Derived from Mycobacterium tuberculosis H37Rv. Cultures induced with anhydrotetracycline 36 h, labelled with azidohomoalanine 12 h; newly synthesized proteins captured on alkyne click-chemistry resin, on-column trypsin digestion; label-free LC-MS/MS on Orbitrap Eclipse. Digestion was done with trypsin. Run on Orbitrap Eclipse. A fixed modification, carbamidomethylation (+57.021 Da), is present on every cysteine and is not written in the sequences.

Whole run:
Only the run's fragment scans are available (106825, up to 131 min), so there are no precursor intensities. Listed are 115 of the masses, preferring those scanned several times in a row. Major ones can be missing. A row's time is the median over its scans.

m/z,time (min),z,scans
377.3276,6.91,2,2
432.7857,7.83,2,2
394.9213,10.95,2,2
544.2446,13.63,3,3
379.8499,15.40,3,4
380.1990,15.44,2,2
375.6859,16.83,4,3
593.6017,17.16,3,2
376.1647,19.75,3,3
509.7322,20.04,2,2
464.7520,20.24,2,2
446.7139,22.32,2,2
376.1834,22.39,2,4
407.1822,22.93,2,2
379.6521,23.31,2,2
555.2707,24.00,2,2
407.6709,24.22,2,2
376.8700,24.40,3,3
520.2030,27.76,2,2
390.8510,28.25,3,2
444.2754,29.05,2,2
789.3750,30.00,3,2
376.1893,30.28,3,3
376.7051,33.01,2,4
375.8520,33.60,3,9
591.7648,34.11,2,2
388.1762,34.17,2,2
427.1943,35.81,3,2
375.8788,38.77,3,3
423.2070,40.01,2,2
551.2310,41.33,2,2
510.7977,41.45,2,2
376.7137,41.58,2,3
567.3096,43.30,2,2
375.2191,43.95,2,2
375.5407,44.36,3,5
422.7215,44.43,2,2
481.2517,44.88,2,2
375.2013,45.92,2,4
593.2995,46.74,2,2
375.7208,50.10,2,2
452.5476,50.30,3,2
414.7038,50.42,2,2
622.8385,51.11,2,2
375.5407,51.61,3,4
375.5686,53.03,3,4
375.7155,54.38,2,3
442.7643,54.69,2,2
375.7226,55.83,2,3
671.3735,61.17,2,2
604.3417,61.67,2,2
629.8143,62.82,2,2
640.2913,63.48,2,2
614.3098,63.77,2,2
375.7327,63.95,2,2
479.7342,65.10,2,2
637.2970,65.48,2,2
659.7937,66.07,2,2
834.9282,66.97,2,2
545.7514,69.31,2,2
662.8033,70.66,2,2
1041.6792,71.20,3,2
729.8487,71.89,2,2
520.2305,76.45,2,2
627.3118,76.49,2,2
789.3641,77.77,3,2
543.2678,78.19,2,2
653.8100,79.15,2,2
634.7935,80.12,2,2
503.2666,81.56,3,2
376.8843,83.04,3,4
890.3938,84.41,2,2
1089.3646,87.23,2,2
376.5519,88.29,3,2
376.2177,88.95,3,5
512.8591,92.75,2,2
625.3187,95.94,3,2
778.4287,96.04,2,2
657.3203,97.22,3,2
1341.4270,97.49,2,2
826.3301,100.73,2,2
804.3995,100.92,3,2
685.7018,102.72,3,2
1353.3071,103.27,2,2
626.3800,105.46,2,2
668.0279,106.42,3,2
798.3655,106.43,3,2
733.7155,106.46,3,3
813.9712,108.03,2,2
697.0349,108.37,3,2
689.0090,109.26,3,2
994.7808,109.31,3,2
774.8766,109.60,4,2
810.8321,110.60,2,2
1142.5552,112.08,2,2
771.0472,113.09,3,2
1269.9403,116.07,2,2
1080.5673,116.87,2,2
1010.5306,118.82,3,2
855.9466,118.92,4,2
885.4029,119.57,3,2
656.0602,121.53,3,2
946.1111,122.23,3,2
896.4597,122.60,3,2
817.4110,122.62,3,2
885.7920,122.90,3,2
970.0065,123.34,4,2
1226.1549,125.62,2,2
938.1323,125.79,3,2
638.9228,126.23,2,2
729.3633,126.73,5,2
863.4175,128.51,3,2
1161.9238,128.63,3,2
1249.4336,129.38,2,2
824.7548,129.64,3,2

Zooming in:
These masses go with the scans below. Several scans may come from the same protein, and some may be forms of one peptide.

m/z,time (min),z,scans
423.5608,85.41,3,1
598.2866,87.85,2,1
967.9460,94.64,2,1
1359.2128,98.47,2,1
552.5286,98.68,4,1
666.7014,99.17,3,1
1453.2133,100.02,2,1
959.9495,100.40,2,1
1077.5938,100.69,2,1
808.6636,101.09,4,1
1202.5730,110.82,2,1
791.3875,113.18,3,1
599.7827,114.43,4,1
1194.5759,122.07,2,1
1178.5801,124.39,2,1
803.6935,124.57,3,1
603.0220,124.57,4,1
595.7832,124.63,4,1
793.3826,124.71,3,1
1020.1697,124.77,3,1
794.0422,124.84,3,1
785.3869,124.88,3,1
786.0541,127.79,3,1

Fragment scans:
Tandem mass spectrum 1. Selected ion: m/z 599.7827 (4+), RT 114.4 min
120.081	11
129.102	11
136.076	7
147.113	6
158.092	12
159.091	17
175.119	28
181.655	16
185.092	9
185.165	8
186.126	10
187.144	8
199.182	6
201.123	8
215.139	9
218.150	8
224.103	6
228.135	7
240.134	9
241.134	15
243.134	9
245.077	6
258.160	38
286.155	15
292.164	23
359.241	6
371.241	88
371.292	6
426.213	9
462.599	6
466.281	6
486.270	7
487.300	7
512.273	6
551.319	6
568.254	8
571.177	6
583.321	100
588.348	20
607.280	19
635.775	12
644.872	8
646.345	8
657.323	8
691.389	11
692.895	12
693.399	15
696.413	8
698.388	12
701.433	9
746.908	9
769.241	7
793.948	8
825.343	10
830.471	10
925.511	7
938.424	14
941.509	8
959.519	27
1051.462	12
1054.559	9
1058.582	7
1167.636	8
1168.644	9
Interpreted peaks: no assignments
Best hit: unassigned

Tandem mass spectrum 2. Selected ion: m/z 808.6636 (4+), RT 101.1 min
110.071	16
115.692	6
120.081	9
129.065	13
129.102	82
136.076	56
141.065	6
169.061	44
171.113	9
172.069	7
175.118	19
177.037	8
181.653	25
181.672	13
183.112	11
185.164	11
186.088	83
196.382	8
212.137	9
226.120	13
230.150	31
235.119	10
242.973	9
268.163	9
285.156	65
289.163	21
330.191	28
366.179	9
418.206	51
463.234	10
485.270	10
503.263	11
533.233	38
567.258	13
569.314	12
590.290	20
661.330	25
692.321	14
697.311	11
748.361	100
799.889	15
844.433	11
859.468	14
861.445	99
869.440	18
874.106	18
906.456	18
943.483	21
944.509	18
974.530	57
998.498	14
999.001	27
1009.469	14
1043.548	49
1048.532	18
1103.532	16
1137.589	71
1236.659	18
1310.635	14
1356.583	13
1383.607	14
Interpreted peaks:
  175.118 y1
  289.163 y3
  418.206 y4
  533.233 y5
  661.330 y6
  748.361 y7
  861.445 y8
  974.530 y9
  1137.589 y10
  1236.659 y11
  186.088 b2
  285.156 b3
  485.270 b5
  998.498 b19(2+)
  169.061 b2-NH3
  230.150 int TK
  235.119 int PH
  110.071 H immonium
  120.081 F immonium
  136.076 Y immonium
  999.001 b19(2+) 13C
Best hit: GQVVTKPGTTTPHTEFEGQVYILSKDEGGR (0.90)

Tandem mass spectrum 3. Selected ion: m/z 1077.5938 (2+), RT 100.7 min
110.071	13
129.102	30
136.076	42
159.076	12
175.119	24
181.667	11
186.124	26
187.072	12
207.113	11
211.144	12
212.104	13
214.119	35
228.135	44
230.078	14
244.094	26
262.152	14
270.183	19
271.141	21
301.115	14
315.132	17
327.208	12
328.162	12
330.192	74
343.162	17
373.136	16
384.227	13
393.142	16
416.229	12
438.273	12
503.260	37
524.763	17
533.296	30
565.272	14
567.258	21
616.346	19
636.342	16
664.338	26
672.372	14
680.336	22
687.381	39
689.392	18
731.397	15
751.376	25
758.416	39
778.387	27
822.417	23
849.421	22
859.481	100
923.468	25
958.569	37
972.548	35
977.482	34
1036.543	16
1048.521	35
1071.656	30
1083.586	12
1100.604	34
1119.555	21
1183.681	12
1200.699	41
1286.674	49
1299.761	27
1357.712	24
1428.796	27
Interpreted peaks:
  533.296 y5
  689.392 y6
  958.569 y9
  1071.656 y10
  1200.699 y11
  1299.761 y12
  1428.796 y13
  270.183 b3
  384.227 b4
  672.372 y6-NH3
  1183.681 y11-NH3
  129.102 a2
Best hit: GVINVNEEVEIVGIRPSTTK (0.90)
Another precursor seems to contribute: VNEALHNAQAAASAYNDAAGEQLTAALSAM[Oxidation]SR (3+), giving y1 175.119, b2 214.119, y2 262.152, b3 343.162, y5 567.258, y7 751.376, b7 778.387, y8 822.417, b8 849.421, y9 923.468, b9 977.482, y10 1036.543, b10 1048.521, b11 1119.555

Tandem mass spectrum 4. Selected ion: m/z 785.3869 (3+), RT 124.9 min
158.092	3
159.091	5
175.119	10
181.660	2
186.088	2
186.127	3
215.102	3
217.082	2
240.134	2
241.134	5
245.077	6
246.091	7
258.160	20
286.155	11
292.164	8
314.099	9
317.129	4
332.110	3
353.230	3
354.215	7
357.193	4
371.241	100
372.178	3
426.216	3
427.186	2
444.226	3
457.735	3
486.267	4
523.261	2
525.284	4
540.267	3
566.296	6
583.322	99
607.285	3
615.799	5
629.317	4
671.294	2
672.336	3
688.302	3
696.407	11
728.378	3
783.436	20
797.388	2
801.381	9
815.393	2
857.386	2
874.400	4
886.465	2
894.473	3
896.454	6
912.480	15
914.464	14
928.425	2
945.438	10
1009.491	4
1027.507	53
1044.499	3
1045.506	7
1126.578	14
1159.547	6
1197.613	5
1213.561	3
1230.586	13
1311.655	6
Interpreted peaks: no assignments
Best hit: unidentified

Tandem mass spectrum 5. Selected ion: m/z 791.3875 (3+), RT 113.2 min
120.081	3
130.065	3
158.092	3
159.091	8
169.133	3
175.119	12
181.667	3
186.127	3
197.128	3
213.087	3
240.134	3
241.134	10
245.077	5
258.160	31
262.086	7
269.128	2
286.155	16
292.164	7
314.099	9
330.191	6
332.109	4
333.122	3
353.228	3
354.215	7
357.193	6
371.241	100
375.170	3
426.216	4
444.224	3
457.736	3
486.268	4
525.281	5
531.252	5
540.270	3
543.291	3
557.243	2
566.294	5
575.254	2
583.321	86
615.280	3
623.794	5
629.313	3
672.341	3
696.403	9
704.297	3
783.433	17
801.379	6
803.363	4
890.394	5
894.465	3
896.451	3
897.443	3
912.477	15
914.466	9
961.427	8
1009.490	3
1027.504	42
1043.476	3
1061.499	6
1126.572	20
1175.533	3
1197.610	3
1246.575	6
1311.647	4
Interpreted peaks:
  175.119 y1
  371.241 y3
  186.127 y3(2+)
  486.268 y4
  583.321 y5
  292.164 y5(2+)
  696.403 y6
  783.433 y7
  912.477 y8
  1027.504 y9
  1126.572 y10
  1197.610 y11
  1311.647 y12
  286.155 b2
  357.193 b3
  444.224 b4
  543.291 b5
  672.341 b6
  801.379 b7
  914.466 b8
  1061.499 b9
  1175.533 b10
  1246.575 b11
  158.092 y1-NH3
  353.228 y3-H2O
  354.215 y3-NH3
  566.294 y5-NH3
  894.465 y8-H2O
  1009.490 y9-H2O
  426.216 b4-H2O
  525.281 b5-H2O
  896.451 b8-H2O
  1043.476 b9-H2O
  258.160 a2
  169.133 int PV-CO
  197.128 int PV
  213.087 int PD
  245.077 int DE
  262.086 int M[Oxidation]N
  314.099 int DES-H2O
  332.109 int DES
  333.122 int M[Oxidation]NA
  375.170 int LM[Oxidation]N
  159.091 W immonium
Best hit: WVASVEELM[Oxidation]NAVDESIPDPVR (0.99)

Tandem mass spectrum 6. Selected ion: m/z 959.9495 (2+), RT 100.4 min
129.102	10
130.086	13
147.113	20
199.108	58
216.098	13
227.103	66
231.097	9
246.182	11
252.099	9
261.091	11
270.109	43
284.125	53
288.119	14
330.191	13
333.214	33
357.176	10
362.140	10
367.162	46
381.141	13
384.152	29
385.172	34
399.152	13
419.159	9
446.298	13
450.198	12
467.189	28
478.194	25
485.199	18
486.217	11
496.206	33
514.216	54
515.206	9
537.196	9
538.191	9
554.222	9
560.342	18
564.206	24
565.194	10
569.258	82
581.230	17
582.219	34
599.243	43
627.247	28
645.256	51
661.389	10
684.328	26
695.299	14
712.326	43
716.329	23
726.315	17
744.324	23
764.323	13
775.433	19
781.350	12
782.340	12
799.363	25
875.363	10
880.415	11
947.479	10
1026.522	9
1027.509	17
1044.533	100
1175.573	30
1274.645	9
Interpreted peaks:
  147.113 y1
  246.182 y2
  333.214 y3
  446.298 y4
  560.342 y5
  661.389 y6
  775.433 y7
  947.479 y9
  1044.533 y10
  1175.573 y11
  1274.645 y12
  227.103 b2
  284.125 b3
  385.172 b4
  514.216 b5
  645.256 b6
  744.324 b7
  875.363 b8
  129.102 y1-H2O
  130.086 y1-NH3
  1026.522 y10-H2O
  1027.509 y10-NH3
  367.162 b4-H2O
  496.206 b5-H2O
  627.247 b6-H2O
  726.315 b7-H2O
  199.108 a2
  357.176 a4
  486.217 a5
  716.329 a7
  216.098 int NT
  231.097 int TE
  261.091 int EM
  270.109 int PGD
  288.119 int EGT
  362.140 int TEM
  384.152 int PGDN
  419.159 int GTEM
  485.199 int PGDNT
  599.243 int PGDNTN
Best hit: PEGTEMVMPGDNTNISVK (0.99)

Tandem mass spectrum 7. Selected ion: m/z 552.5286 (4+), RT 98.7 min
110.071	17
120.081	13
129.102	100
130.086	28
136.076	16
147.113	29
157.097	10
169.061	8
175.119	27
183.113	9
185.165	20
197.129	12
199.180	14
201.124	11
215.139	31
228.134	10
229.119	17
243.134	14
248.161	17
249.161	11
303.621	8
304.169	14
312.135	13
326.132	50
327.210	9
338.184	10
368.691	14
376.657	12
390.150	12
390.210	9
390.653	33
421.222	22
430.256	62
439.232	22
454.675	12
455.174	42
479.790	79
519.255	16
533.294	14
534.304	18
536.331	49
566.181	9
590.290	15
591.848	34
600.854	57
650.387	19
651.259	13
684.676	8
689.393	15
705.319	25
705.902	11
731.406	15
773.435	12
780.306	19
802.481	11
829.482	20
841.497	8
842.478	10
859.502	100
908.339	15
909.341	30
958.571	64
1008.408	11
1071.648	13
Compared with scan 3, the neutral mass is about 52.91 Da heavier. Recurring here: that scan's y5, y6, y9 and y10.
Interpreted peaks:
  147.113 y1
  248.161 y2
  533.294 y5
  689.393 y6
  802.481 y7
  859.502 y8
  430.256 y8(2+)
  958.571 y9
  479.790 y9(2+)
  1071.648 y10
  536.331 y10(2+)
  600.854 y11(2+)
  650.387 y12(2+)
  157.097 b2
  908.339 b8
  130.086 y1-NH3
  841.497 y8-H2O
  842.478 y8-NH3
  591.848 y11-H2O(2+)
  705.902 y13-H2O(2+)
  129.102 a2
  201.124 int EV-CO
  215.139 int EI-CO
  228.134 int IN
  229.119 int EV
  243.134 int EI
Best hit: GVINVNEEVEIVGIRPSTTK + an iron(III) ion in place of three protons (+52.911 Da) (site open) (0.90)

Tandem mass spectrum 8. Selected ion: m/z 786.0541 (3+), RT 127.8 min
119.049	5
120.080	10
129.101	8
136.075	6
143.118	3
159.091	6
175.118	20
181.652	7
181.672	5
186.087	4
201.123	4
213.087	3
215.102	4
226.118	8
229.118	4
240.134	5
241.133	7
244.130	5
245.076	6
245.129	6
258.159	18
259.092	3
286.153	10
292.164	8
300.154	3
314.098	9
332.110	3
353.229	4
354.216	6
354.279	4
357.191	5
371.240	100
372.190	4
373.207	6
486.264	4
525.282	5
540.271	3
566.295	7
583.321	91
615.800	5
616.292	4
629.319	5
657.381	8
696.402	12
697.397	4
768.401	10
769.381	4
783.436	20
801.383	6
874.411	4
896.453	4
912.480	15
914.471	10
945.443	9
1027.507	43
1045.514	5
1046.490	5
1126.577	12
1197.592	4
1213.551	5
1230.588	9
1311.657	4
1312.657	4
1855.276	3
Compared with scan 5, this peptide measures about 16.00 Da lighter. Recurring here: scan 5's y5(2+), y6, y7, y8, y9, y10, y11 and y12. Moved by the same mass: that scan's b9 to 1045.514, b11 to 1230.588.
Interpreted peaks:
  175.118 y1
  371.240 y3
  486.264 y4
  583.321 y5
  292.164 y5(2+)
  696.402 y6
  783.436 y7
  912.480 y8
  1027.507 y9
  1126.577 y10
  1197.592 y11
  1311.657 y12
  286.153 b2
  357.191 b3
  801.383 b7
  914.471 b8
  1045.514 b9
  1230.588 b11
  353.229 y3-H2O
  354.216 y3-NH3
  566.295 y5-NH3
  769.381 y14-H2O(2+)
  525.282 b5-H2O
  896.453 b8-H2O
  1213.551 b11-NH3
  258.159 a2
  186.087 int NA
  201.123 int SI
  213.087 int PD
  215.102 int VD
  229.118 int VE
  245.076 int DE
  259.092 int EE
  314.098 int DES-H2O
  332.110 int DES
  159.091 W immonium
  1312.657 y12 13C
Best hit: WVASVEELMNAVDESIPDPVR (0.99)

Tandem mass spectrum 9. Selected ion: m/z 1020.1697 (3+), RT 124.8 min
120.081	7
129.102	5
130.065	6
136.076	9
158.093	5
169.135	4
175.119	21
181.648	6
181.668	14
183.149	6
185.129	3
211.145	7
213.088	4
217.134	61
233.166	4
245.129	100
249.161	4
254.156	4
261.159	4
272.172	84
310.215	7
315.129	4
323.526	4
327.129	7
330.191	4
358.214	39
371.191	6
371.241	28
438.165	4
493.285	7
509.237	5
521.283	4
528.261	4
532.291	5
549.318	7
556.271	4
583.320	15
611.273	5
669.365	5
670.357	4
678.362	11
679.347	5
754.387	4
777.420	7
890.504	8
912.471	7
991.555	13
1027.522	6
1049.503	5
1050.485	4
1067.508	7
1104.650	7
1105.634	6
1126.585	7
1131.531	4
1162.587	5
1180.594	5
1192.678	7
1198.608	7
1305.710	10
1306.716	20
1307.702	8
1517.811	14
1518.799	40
Interpreted peaks:
  175.119 y1
  371.241 y3
  583.320 y5
  912.471 y8
  1027.522 y9
  1126.585 y10
  185.129 b2
  371.191 b4
  158.093 y1-NH3
  1180.594 y11-NH3
  556.271 b11-NH3(2+)
Best hit: ALEGDAKWVASVEELM[Oxidation]NAVDESIPDPVR at M+2 (0.55)

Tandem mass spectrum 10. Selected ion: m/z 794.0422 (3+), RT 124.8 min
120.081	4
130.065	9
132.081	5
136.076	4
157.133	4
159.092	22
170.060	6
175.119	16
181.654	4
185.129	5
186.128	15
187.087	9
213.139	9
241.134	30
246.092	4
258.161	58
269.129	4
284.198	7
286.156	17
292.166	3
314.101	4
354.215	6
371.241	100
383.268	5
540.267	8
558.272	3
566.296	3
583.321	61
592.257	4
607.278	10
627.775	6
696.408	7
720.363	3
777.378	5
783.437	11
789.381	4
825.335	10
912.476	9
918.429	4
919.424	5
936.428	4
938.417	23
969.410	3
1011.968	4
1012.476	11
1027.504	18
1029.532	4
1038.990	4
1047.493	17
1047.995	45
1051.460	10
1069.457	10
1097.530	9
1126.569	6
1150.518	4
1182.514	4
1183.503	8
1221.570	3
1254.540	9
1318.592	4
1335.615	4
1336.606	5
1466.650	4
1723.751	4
Against scan 8, this peptide measures about 23.96 Da heavier. Shared peaks include scan 8's y3, y5, y5(2+), y6, y7, y8, y9 and y10. Moved by the same mass: that scan's b7 to 825.335, b8 to 938.417, b9 to 1069.457, b11 to 1254.540.
Interpreted peaks:
  175.119 y1
  371.241 y3
  583.321 y5
  292.166 y5(2+)
  696.408 y6
  783.437 y7
  912.476 y8
  1027.504 y9
  1126.569 y10
  919.424 y16(2+)
  1012.476 y18(2+)
  1047.995 y19(2+)
  1097.530 y20(2+)
  286.156 b2
  825.335 b7
  938.417 b8
  1069.457 b9
  1183.503 b10
  1254.540 b11
  354.215 y3-NH3
  566.296 y5-NH3
  1038.990 y19-H2O(2+)
  1051.460 b9-H2O
  1335.615 b12-H2O
  1336.606 b12-NH3
  258.161 a2
  246.092 int MN
  159.092 W immonium
Best hit: WVASVEELMNAVDESIPDPVR + an aluminium ion in place of three protons (+23.958 Da) (site open) (0.90)

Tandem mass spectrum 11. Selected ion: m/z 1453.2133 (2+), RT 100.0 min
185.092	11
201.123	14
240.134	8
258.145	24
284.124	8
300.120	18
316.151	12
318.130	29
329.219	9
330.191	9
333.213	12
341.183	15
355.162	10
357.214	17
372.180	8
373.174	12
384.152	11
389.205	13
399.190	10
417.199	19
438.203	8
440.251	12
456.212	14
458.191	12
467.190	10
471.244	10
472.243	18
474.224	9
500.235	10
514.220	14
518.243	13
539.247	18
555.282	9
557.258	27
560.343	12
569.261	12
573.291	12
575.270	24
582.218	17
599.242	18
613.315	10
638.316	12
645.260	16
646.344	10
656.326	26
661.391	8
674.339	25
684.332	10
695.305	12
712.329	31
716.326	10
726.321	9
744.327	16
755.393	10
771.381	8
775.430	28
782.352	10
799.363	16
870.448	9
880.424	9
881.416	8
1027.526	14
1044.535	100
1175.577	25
Relative to scan 6, this peptide measures about 986.53 Da heavier. The peaks in common include that scan's y3, y5, y6, y7, y10 and y11.
Interpreted peaks:
  333.213 y3
  560.343 y5
  661.391 y6
  775.430 y7
  1044.535 y10
  1175.577 y11
  318.130 b3
  417.199 b4
  518.243 b5
  575.270 b6
  674.339 b7
  185.092 b2-H2O
  300.120 b3-H2O
  399.190 b4-H2O
  500.235 b5-H2O
  557.258 b6-H2O
  656.326 b7-H2O
  755.393 b8-H2O
  389.205 a4
  646.344 a7
  201.123 int VT
  240.134 int VTG-H2O
  258.145 int VTG
  284.124 int PEG
  316.151 int TDV
  357.214 int VTGV
  373.174 int DVTG
  384.152 int PGDN
  514.220 int PEGTE
  599.242 int PGDNTN
  645.260 int PEGTEM
Best hit: TTDVTGVVTLPEGTEMVMPGDNTNISVK (0.90)

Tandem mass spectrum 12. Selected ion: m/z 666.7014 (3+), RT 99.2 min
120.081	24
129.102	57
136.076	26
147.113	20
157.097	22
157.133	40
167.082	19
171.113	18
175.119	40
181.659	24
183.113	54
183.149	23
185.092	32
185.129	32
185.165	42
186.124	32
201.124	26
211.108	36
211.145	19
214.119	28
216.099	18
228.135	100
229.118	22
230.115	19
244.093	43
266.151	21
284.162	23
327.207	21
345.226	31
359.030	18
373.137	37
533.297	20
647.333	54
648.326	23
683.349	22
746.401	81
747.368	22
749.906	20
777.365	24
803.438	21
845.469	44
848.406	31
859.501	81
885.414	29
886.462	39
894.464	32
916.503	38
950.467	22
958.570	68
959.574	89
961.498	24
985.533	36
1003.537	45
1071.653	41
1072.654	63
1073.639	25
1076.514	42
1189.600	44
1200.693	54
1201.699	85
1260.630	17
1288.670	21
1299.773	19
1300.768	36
Relative to scan 3, this peptide measures about 156.09 Da lighter. The peaks in common include scan 3's y5, y9, y10, y11 and y12. Shifted by that mass: scan 3's b4 to 228.135 (b2 here).
Interpreted peaks:
  147.113 y1
  533.297 y5
  859.501 y8
  958.570 y9
  1071.653 y10
  1200.693 y11
  1299.773 y12
  228.135 b2
  327.207 b3
  129.102 y1-H2O
  211.108 b2-NH3
  373.137 int NEE
Best hit: INVNEEVEIVGIRPSTTK (0.99)

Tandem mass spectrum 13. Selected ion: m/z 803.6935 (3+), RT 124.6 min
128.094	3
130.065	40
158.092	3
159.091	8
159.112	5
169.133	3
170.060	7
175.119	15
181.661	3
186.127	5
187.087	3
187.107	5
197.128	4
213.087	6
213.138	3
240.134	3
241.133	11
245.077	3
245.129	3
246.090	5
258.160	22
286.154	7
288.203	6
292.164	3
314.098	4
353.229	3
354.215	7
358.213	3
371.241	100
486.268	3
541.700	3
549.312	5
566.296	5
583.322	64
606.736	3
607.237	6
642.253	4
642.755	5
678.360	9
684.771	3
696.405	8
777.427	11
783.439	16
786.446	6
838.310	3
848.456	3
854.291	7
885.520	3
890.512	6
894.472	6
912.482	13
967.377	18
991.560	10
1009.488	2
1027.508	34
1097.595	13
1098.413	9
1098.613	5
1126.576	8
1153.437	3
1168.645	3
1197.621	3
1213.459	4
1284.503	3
Against scan 8, the neutral mass is about 52.92 Da heavier. The peaks in common include scan 8's y4, y5, y5(2+), y6, y7, y8, y9 and y10. Shifted by that mass: that scan's b7 to 854.291, b8 to 967.377, b9 to 1098.413.
Interpreted peaks:
  175.119 y1
  371.241 y3
  486.268 y4
  583.322 y5
  292.164 y5(2+)
  696.405 y6
  783.439 y7
  912.482 y8
  1027.508 y9
  1126.576 y10
  1197.621 y11
  286.154 b2
  854.291 b7
  967.377 b8
  1098.413 b9
  158.092 y1-NH3
  353.229 y3-H2O
  354.215 y3-NH3
  566.296 y5-NH3
  894.472 y8-H2O
  1009.488 y9-H2O
  258.160 a2
  159.112 int SV-CO
  169.133 int PV-CO
  187.107 int SV
  197.128 int PV
  213.087 int PD
  245.077 int DE
  246.090 int MN
  159.091 W immonium
Best hit: WVASVEELMNAVDESIPDPVR, carrying an iron(III) ion in place of three protons (+52.911 Da) at an undetermined site (0.90)

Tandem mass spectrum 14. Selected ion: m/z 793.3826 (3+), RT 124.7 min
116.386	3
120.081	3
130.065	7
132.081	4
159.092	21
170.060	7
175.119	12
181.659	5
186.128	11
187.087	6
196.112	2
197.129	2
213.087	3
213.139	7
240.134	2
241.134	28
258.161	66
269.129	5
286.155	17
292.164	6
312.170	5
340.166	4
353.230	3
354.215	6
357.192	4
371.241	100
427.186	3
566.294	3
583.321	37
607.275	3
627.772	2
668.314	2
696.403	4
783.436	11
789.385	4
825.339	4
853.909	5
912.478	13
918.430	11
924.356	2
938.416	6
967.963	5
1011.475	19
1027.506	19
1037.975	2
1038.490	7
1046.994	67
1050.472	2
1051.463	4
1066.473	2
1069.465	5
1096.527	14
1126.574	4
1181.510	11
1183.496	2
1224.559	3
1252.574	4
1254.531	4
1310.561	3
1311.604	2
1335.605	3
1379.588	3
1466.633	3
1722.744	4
Relative to scan 8, the neutral mass is about 21.99 Da heavier. The peaks in common include scan 8's y3, y5, y5(2+), y6, y7, y8, y9 and y10. Moved by the same mass: that scan's b11 to 1252.574.
Interpreted peaks:
  175.119 y1
  371.241 y3
  583.321 y5
  292.164 y5(2+)
  696.403 y6
  783.436 y7
  912.478 y8
  1027.506 y9
  1126.574 y10
  853.909 y15(2+)
  918.430 y16(2+)
  967.963 y17(2+)
  1011.475 y18(2+)
  1046.994 y19(2+)
  1096.527 y20(2+)
  286.155 b2
  357.192 b3
  1252.574 b11
  353.230 y3-H2O
  354.215 y3-NH3
  566.294 y5-NH3
  1038.490 y19-NH3(2+)
  258.161 a2
  197.129 int PV
  213.087 int PD
  159.092 W immonium
Best hit: WVASVEELMNAVDESIPDPVR with a sodium ion in place of a proton (+21.982 Da) (unlocalised) (0.90)

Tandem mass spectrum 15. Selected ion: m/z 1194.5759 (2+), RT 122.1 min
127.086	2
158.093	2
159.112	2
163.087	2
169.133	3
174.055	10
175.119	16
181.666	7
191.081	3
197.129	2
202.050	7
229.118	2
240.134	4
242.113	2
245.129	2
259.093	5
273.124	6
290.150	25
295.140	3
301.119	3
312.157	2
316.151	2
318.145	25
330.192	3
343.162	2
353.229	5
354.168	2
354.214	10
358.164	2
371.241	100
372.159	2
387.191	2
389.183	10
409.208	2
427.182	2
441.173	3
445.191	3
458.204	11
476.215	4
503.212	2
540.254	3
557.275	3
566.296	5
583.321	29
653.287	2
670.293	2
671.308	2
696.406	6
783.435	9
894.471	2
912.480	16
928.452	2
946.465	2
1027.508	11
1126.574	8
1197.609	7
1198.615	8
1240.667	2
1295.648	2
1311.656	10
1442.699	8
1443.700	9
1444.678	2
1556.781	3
Relative to scan 8, the neutral mass is about 32.00 Da heavier. Shared peaks include that scan's y5, y6, y7, y8, y9, y10, y11 and y12. Moved by the same mass: that scan's b2 to 318.145, b3 to 389.183.
Interpreted peaks:
  175.119 y1
  371.241 y3
  583.321 y5
  696.406 y6
  783.435 y7
  912.480 y8
  1027.508 y9
  1126.574 y10
  1197.609 y11
  1311.656 y12
  1442.699 y13
  318.145 b2
  389.183 b3
  476.215 b4
  158.093 y1-NH3
  353.229 y3-H2O
  354.214 y3-NH3
  566.296 y5-NH3
  894.471 y8-H2O
  458.204 b4-H2O
  557.275 b5-H2O
  191.081 a1
  290.150 a2
  169.133 int PV-CO
  197.129 int PV
  229.118 int VE
  259.093 int EE
  312.157 int DPV
  316.151 int SVE
  358.164 int VEE
  387.191 int ASVE
  409.208 int PDPV
  445.191 int SVEE
  1198.615 y11 13C
  1443.700 y13 13C
Best hit: W[Dioxidation]VASVEELMNAVDESIPDPVR (0.90)

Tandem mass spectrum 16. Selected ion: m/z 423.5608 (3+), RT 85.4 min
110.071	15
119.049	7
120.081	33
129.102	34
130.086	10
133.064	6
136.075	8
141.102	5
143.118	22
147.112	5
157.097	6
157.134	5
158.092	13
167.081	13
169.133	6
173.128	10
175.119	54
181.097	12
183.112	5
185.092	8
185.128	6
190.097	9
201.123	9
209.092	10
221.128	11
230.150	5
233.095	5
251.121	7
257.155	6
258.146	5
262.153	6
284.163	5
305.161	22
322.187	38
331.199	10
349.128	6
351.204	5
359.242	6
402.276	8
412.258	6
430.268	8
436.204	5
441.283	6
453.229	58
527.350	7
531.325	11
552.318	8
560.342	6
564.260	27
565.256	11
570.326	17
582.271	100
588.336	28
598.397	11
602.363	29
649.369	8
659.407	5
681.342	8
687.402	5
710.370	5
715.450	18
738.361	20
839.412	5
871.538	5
Interpreted peaks:
  175.119 y1
  322.187 y2
  453.229 y3
  582.271 y4
  681.342 y5
  738.361 y6
  839.412 y7
  230.150 b2
  331.199 b3
  430.268 b4
  588.336 b6
  687.402 b7
  158.092 y1-NH3
  305.161 y2-NH3
  436.204 y3-NH3
  564.260 y4-H2O
  157.097 b3-H2O(2+)
  412.258 b4-H2O
  257.155 b5-H2O(2+)
  570.326 b6-H2O
  560.342 a6
  659.407 a7
  173.128 int TV-CO
  183.112 int TV-H2O
  201.123 int TV
  258.146 int VTG
  120.081 F immonium
Best hit: KTTVTGVEMFR (0.99)

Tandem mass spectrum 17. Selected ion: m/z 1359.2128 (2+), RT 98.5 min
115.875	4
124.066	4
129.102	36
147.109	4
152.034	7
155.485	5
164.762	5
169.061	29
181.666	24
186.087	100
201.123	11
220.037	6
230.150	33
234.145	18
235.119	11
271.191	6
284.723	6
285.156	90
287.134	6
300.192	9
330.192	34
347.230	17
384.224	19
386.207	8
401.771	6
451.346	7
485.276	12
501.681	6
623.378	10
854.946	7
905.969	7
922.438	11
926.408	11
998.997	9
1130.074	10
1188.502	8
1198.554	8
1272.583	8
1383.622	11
Compared with scan 2, this peptide measures about 514.21 Da lighter. Recurring here: that scan's b2, b3 and b5. Shifted by that mass: scan 2's y7 to 234.145 (y2 here), y8 to 347.230 (y3 here), y10 to 623.378 (y5 here).
Interpreted peaks:
  234.145 y2
  347.230 y3
  623.378 y5
  186.087 b2
  285.156 b3
  384.224 b4
  485.276 b5
  129.102 y1-H2O
  169.061 b2-NH3
  201.123 int VT
  230.150 int TK
  235.119 int PH
  300.192 int VVT
Best hit: GQVVTKPGTTTPHTEFEGQVYILSK (0.90)

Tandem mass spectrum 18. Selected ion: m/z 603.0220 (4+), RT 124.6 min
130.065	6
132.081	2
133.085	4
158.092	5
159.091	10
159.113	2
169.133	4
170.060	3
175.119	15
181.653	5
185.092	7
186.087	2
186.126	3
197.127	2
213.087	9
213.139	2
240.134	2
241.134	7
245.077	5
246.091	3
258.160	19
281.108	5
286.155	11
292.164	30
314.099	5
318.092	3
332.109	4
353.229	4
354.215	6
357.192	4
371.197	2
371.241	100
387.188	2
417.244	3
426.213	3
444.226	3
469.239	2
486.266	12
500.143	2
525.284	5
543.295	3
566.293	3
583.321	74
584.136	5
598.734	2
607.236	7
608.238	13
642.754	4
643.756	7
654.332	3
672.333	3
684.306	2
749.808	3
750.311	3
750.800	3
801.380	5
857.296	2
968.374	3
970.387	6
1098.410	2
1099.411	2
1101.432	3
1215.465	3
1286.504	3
The same neutral mass as scan 13, at another charge and at about the same time. A modification may sit on another residue here, which would move the fragments between the two sites. Shared peaks include scan 13's b2, b9, y1, y3, y4, y5 and y5(2+).
Interpreted peaks:
  175.119 y1
  371.241 y3
  186.126 y3(2+)
  486.266 y4
  583.321 y5
  292.164 y5(2+)
  286.155 b2
  357.192 b3
  444.226 b4
  543.295 b5
  672.333 b6
  1098.410 b9
  158.092 y1-NH3
  353.229 y3-H2O
  354.215 y3-NH3
  469.239 y4-NH3
  566.293 y5-NH3
  426.213 b4-H2O
  525.284 b5-H2O
  654.332 b6-H2O
  258.160 a2
  169.133 int PV-CO
  185.092 int PD-CO
  186.087 int NA
  197.127 int PV
  213.087 int PD
  245.077 int DE
  246.091 int MN
  314.099 int DES-H2O
  332.109 int DES
  387.188 int ASVE
  159.091 W immonium
  1099.411 b9 13C
Best hit: WVASVEELMNAVDESIPDPVR with an iron(III) ion in place of three protons (+52.911 Da); the site is not settled (0.90)

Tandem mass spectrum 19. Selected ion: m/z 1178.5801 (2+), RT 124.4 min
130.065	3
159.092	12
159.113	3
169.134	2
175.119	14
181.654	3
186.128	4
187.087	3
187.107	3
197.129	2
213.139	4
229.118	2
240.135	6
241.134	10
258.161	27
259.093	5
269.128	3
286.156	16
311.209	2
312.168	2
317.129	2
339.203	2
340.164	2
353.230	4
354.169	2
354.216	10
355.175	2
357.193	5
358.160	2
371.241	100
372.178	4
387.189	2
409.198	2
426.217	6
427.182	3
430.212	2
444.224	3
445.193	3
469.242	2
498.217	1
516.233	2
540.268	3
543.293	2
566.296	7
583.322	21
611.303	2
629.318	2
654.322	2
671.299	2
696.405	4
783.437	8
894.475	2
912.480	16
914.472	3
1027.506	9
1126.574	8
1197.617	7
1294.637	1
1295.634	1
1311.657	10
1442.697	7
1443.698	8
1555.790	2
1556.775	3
The same neutral mass as scan 8, at another charge, but 3 min earlier. Shared peaks include scan 8's y5, y6, y7, y8, y9, y10, y11 and y12.
Interpreted peaks:
  175.119 y1
  371.241 y3
  583.322 y5
  696.405 y6
  783.437 y7
  912.480 y8
  1027.506 y9
  1126.574 y10
  1197.617 y11
  1311.657 y12
  1442.697 y13
  1555.790 y14
  286.156 b2
  357.193 b3
  444.224 b4
  543.293 b5
  353.230 y3-H2O
  354.216 y3-NH3
  469.242 y4-NH3
  566.296 y5-NH3
  894.475 y8-H2O
  1294.637 y12-NH3
  426.217 b4-H2O
  654.322 b6-H2O
  258.161 a2
  159.113 int SV-CO
  169.134 int PV-CO
  187.107 int SV
  197.129 int PV
  229.118 int VE
  259.093 int EE
  317.129 int MNA
  354.169 int EEL-H2O
  358.160 int VEE
  372.178 int EEL
  387.189 int ASVE
  430.212 int LMNA
  445.193 int SVEE
  159.092 W immonium
  1295.634 y12-NH3 13C
  1443.698 y13 13C
Best hit: WVASVEELMNAVDESIPDPVR (0.99)

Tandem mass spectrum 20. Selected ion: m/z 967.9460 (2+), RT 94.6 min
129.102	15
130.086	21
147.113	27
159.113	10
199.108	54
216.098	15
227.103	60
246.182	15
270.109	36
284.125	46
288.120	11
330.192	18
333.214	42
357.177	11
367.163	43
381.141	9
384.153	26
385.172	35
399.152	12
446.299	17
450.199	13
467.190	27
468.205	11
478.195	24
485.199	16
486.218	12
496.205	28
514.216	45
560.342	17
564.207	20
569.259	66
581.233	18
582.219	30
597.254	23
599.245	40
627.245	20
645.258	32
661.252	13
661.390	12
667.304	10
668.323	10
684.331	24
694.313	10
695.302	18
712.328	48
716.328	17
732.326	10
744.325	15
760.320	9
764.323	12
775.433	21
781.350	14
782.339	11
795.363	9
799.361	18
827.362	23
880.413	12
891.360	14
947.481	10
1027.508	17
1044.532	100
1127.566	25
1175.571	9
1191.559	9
Against scan 6, this peptide measures about 15.99 Da heavier. Shared peaks include that scan's y2, y3, y4, y5, y6, y7, y9 and y10. Moved by the same mass: that scan's b8 to 891.360, y11 to 1191.559.
Interpreted peaks:
  147.113 y1
  246.182 y2
  333.214 y3
  446.299 y4
  560.342 y5
  661.390 y6
  775.433 y7
  947.481 y9
  1044.532 y10
  1191.559 y11
  227.103 b2
  284.125 b3
  385.172 b4
  514.216 b5
  645.258 b6
  744.325 b7
  891.360 b8
  129.102 y1-H2O
  130.086 y1-NH3
  1027.508 y10-NH3
  1127.566 y11-CH4SO
  367.163 b4-H2O
  496.205 b5-H2O
  627.245 b6-H2O
  827.362 b8-CH4SO
  199.108 a2
  357.177 a4
  486.218 a5
  716.328 a7
  216.098 int NT
  270.109 int PGD
  288.120 int EGT
  384.153 int PGDN
  485.199 int PGDNT
  599.245 int PGDNTN
Best hit: PEGTEMVM[Oxidation]PGDNTNISVK (0.90); or PEGTEM[Oxidation]VMPGDNTNISVK (0.05)
Same sequence; the site is what is uncertain.

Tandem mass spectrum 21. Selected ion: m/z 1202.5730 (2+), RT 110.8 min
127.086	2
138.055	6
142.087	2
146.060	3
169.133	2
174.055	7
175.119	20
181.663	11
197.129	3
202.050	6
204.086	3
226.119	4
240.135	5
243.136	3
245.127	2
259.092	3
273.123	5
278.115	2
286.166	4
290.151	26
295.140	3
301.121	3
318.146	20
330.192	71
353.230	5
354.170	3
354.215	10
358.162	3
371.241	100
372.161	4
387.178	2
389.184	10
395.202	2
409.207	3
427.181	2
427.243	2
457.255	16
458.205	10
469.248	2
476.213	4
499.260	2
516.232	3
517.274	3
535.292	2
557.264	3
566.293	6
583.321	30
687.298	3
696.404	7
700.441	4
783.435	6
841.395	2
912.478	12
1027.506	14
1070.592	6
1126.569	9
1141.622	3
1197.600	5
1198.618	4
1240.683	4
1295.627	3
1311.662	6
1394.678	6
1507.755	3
Against scan 15, this peptide measures about 15.99 Da heavier. Recurring here: that scan's y5, y6, y7, y8, y9, y10, y11 and y12.
Interpreted peaks:
  175.119 y1
  371.241 y3
  583.321 y5
  696.404 y6
  783.435 y7
  912.478 y8
  1027.506 y9
  1126.569 y10
  1197.600 y11
  1311.662 y12
  318.146 b2
  389.184 b3
  476.213 b4
  353.230 y3-H2O
  354.215 y3-NH3
  566.293 y5-NH3
  458.205 b4-H2O
  290.151 a2
  169.133 int PV-CO
  197.129 int PV
  243.136 int EL
  259.092 int EE
  358.162 int VEE
  409.207 int PDPV
Best hit: W[Dioxidation]VASVEELM[Oxidation]NAVDESIPDPVR (0.90)

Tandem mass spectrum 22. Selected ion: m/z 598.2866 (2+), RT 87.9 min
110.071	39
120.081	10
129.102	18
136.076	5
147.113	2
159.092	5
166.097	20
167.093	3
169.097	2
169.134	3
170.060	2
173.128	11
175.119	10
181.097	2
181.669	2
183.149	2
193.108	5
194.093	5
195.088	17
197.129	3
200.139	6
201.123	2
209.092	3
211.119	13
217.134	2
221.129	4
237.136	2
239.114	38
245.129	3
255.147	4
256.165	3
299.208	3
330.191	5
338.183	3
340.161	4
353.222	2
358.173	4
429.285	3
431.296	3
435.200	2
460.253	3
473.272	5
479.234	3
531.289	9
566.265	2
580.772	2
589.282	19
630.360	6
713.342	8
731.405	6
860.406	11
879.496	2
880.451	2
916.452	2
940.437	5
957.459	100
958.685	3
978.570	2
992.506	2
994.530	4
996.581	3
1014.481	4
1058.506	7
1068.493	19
Interpreted peaks:
  175.119 y1
  338.183 y2
  566.265 y4
  713.342 y5
  860.406 y6
  957.459 y7
  479.234 y7(2+)
  1058.506 y8
  239.114 b2
  435.200 y3-NH3
  940.437 y7-NH3
  211.119 a2
  589.282 precursor-H2O(2+)
  217.134 int PF-CO
  245.129 int PF
  110.071 H immonium
  120.081 F immonium
  136.076 Y immonium
Best hit: HTPFFNNYR (0.99)

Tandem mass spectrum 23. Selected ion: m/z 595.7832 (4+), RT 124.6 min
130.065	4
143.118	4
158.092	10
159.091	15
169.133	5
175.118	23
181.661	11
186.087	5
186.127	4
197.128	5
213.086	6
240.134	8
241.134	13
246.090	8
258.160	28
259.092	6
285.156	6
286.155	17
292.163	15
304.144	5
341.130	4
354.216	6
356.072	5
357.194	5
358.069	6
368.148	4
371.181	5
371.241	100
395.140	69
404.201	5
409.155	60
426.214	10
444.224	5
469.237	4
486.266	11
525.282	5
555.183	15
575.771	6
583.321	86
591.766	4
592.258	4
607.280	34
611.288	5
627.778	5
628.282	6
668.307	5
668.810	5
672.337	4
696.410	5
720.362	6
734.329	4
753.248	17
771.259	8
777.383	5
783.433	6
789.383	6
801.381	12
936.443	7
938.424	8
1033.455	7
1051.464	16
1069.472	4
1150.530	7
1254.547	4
Same neutral mass as scan 10, in a different charge state and at about the same time. A modification may sit on another residue here, which would move the fragments between the two sites. The peaks in common include that scan's b2, y1 and y3.
Interpreted peaks:
  175.118 y1
  371.241 y3
  186.127 y3(2+)
  607.280 y5
  304.144 y5(2+)
  720.362 y6
  404.201 y7(2+)
  936.443 y8
  1051.464 y9
  1150.530 y10
  575.771 y10(2+)
  611.288 y11(2+)
  668.307 y12(2+)
  286.155 b2
  357.194 b3
  444.224 b4
  672.337 b6
  801.381 b7
  158.092 y1-NH3
  354.216 y3-NH3
  789.383 y7-H2O
  1033.455 y9-H2O
  426.214 b4-H2O
  525.282 b5-H2O
  258.160 a2
  169.133 int PV-CO
  186.087 int NA
  197.128 int PV
  246.090 int MN
  259.092 int EE
  285.156 int NAV
  159.091 W immonium
  668.810 y12(2+) 13C
Best hit: WVASVEELMNAVDESIPDPVR, carrying an aluminium ion in place of three protons (+23.958 Da) at an undetermined site (0.90)

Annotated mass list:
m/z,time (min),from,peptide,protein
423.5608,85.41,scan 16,KTTVTGVEMFR,tuf
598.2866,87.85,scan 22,HTPFFNNYR,tuf
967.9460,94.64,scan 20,PEGTEMVM[Oxidation]PGDNTNISVK (site uncertain),tuf
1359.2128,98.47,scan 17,GQVVTKPGTTTPHTEFEGQVYILSK,tuf
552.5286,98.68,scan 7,"GVINVNEEVEIVGIRPSTTK plus an iron(III) ion in place of three protons (+52.911 Da), site not determined",tuf
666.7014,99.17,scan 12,INVNEEVEIVGIRPSTTK,tuf
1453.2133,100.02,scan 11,TTDVTGVVTLPEGTEMVMPGDNTNISVK,tuf
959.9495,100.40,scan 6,PEGTEMVMPGDNTNISVK,tuf
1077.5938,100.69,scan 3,GVINVNEEVEIVGIRPSTTK,tuf
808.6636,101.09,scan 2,GQVVTKPGTTTPHTEFEGQVYILSKDEGGR,tuf
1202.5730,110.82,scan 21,W[Dioxidation]VASVEELM[Oxidation]NAVDESIPDPVR,tuf
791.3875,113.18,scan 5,WVASVEELM[Oxidation]NAVDESIPDPVR,tuf
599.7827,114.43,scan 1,unlabelled,-
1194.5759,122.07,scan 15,W[Dioxidation]VASVEELMNAVDESIPDPVR,tuf
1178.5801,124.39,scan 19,WVASVEELMNAVDESIPDPVR,tuf
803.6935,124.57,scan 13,"WVASVEELMNAVDESIPDPVR, carrying an iron(III) ion in place of three protons (+52.911 Da) at an undetermined site",tuf
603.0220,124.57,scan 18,"WVASVEELMNAVDESIPDPVR plus an iron(III) ion in place of three protons (+52.911 Da), site not determined",tuf
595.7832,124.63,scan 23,"WVASVEELMNAVDESIPDPVR and an aluminium ion in place of three protons (+23.958 Da), position not fixed by the fragments",tuf
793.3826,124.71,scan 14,WVASVEELMNAVDESIPDPVR + a sodium ion in place of a proton (+21.982 Da) (site open),tuf
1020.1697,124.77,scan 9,ALEGDAKWVASVEELM[Oxidation]NAVDESIPDPVR at M+2 (uncertain),"tuf, if the peptide is right"
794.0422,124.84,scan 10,"WVASVEELMNAVDESIPDPVR plus an aluminium ion in place of three protons (+23.958 Da), site not determined",tuf
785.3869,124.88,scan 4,unlabelled,-
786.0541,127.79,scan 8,WVASVEELMNAVDESIPDPVR,tuf

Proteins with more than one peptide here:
- Scans 2, 3, 5, 6, 7, 8, 10, 11, 12, 13, 14, 15, 16, 17, 18, 19, 20, 21, 22 and 23: 9 peptides of Elongation factor Tu (tuf, P9WNN1). These scans cover residues 186-206, 236-265, 292-330 and 337-364 of its 396 residues. Scan 9 may belong here too.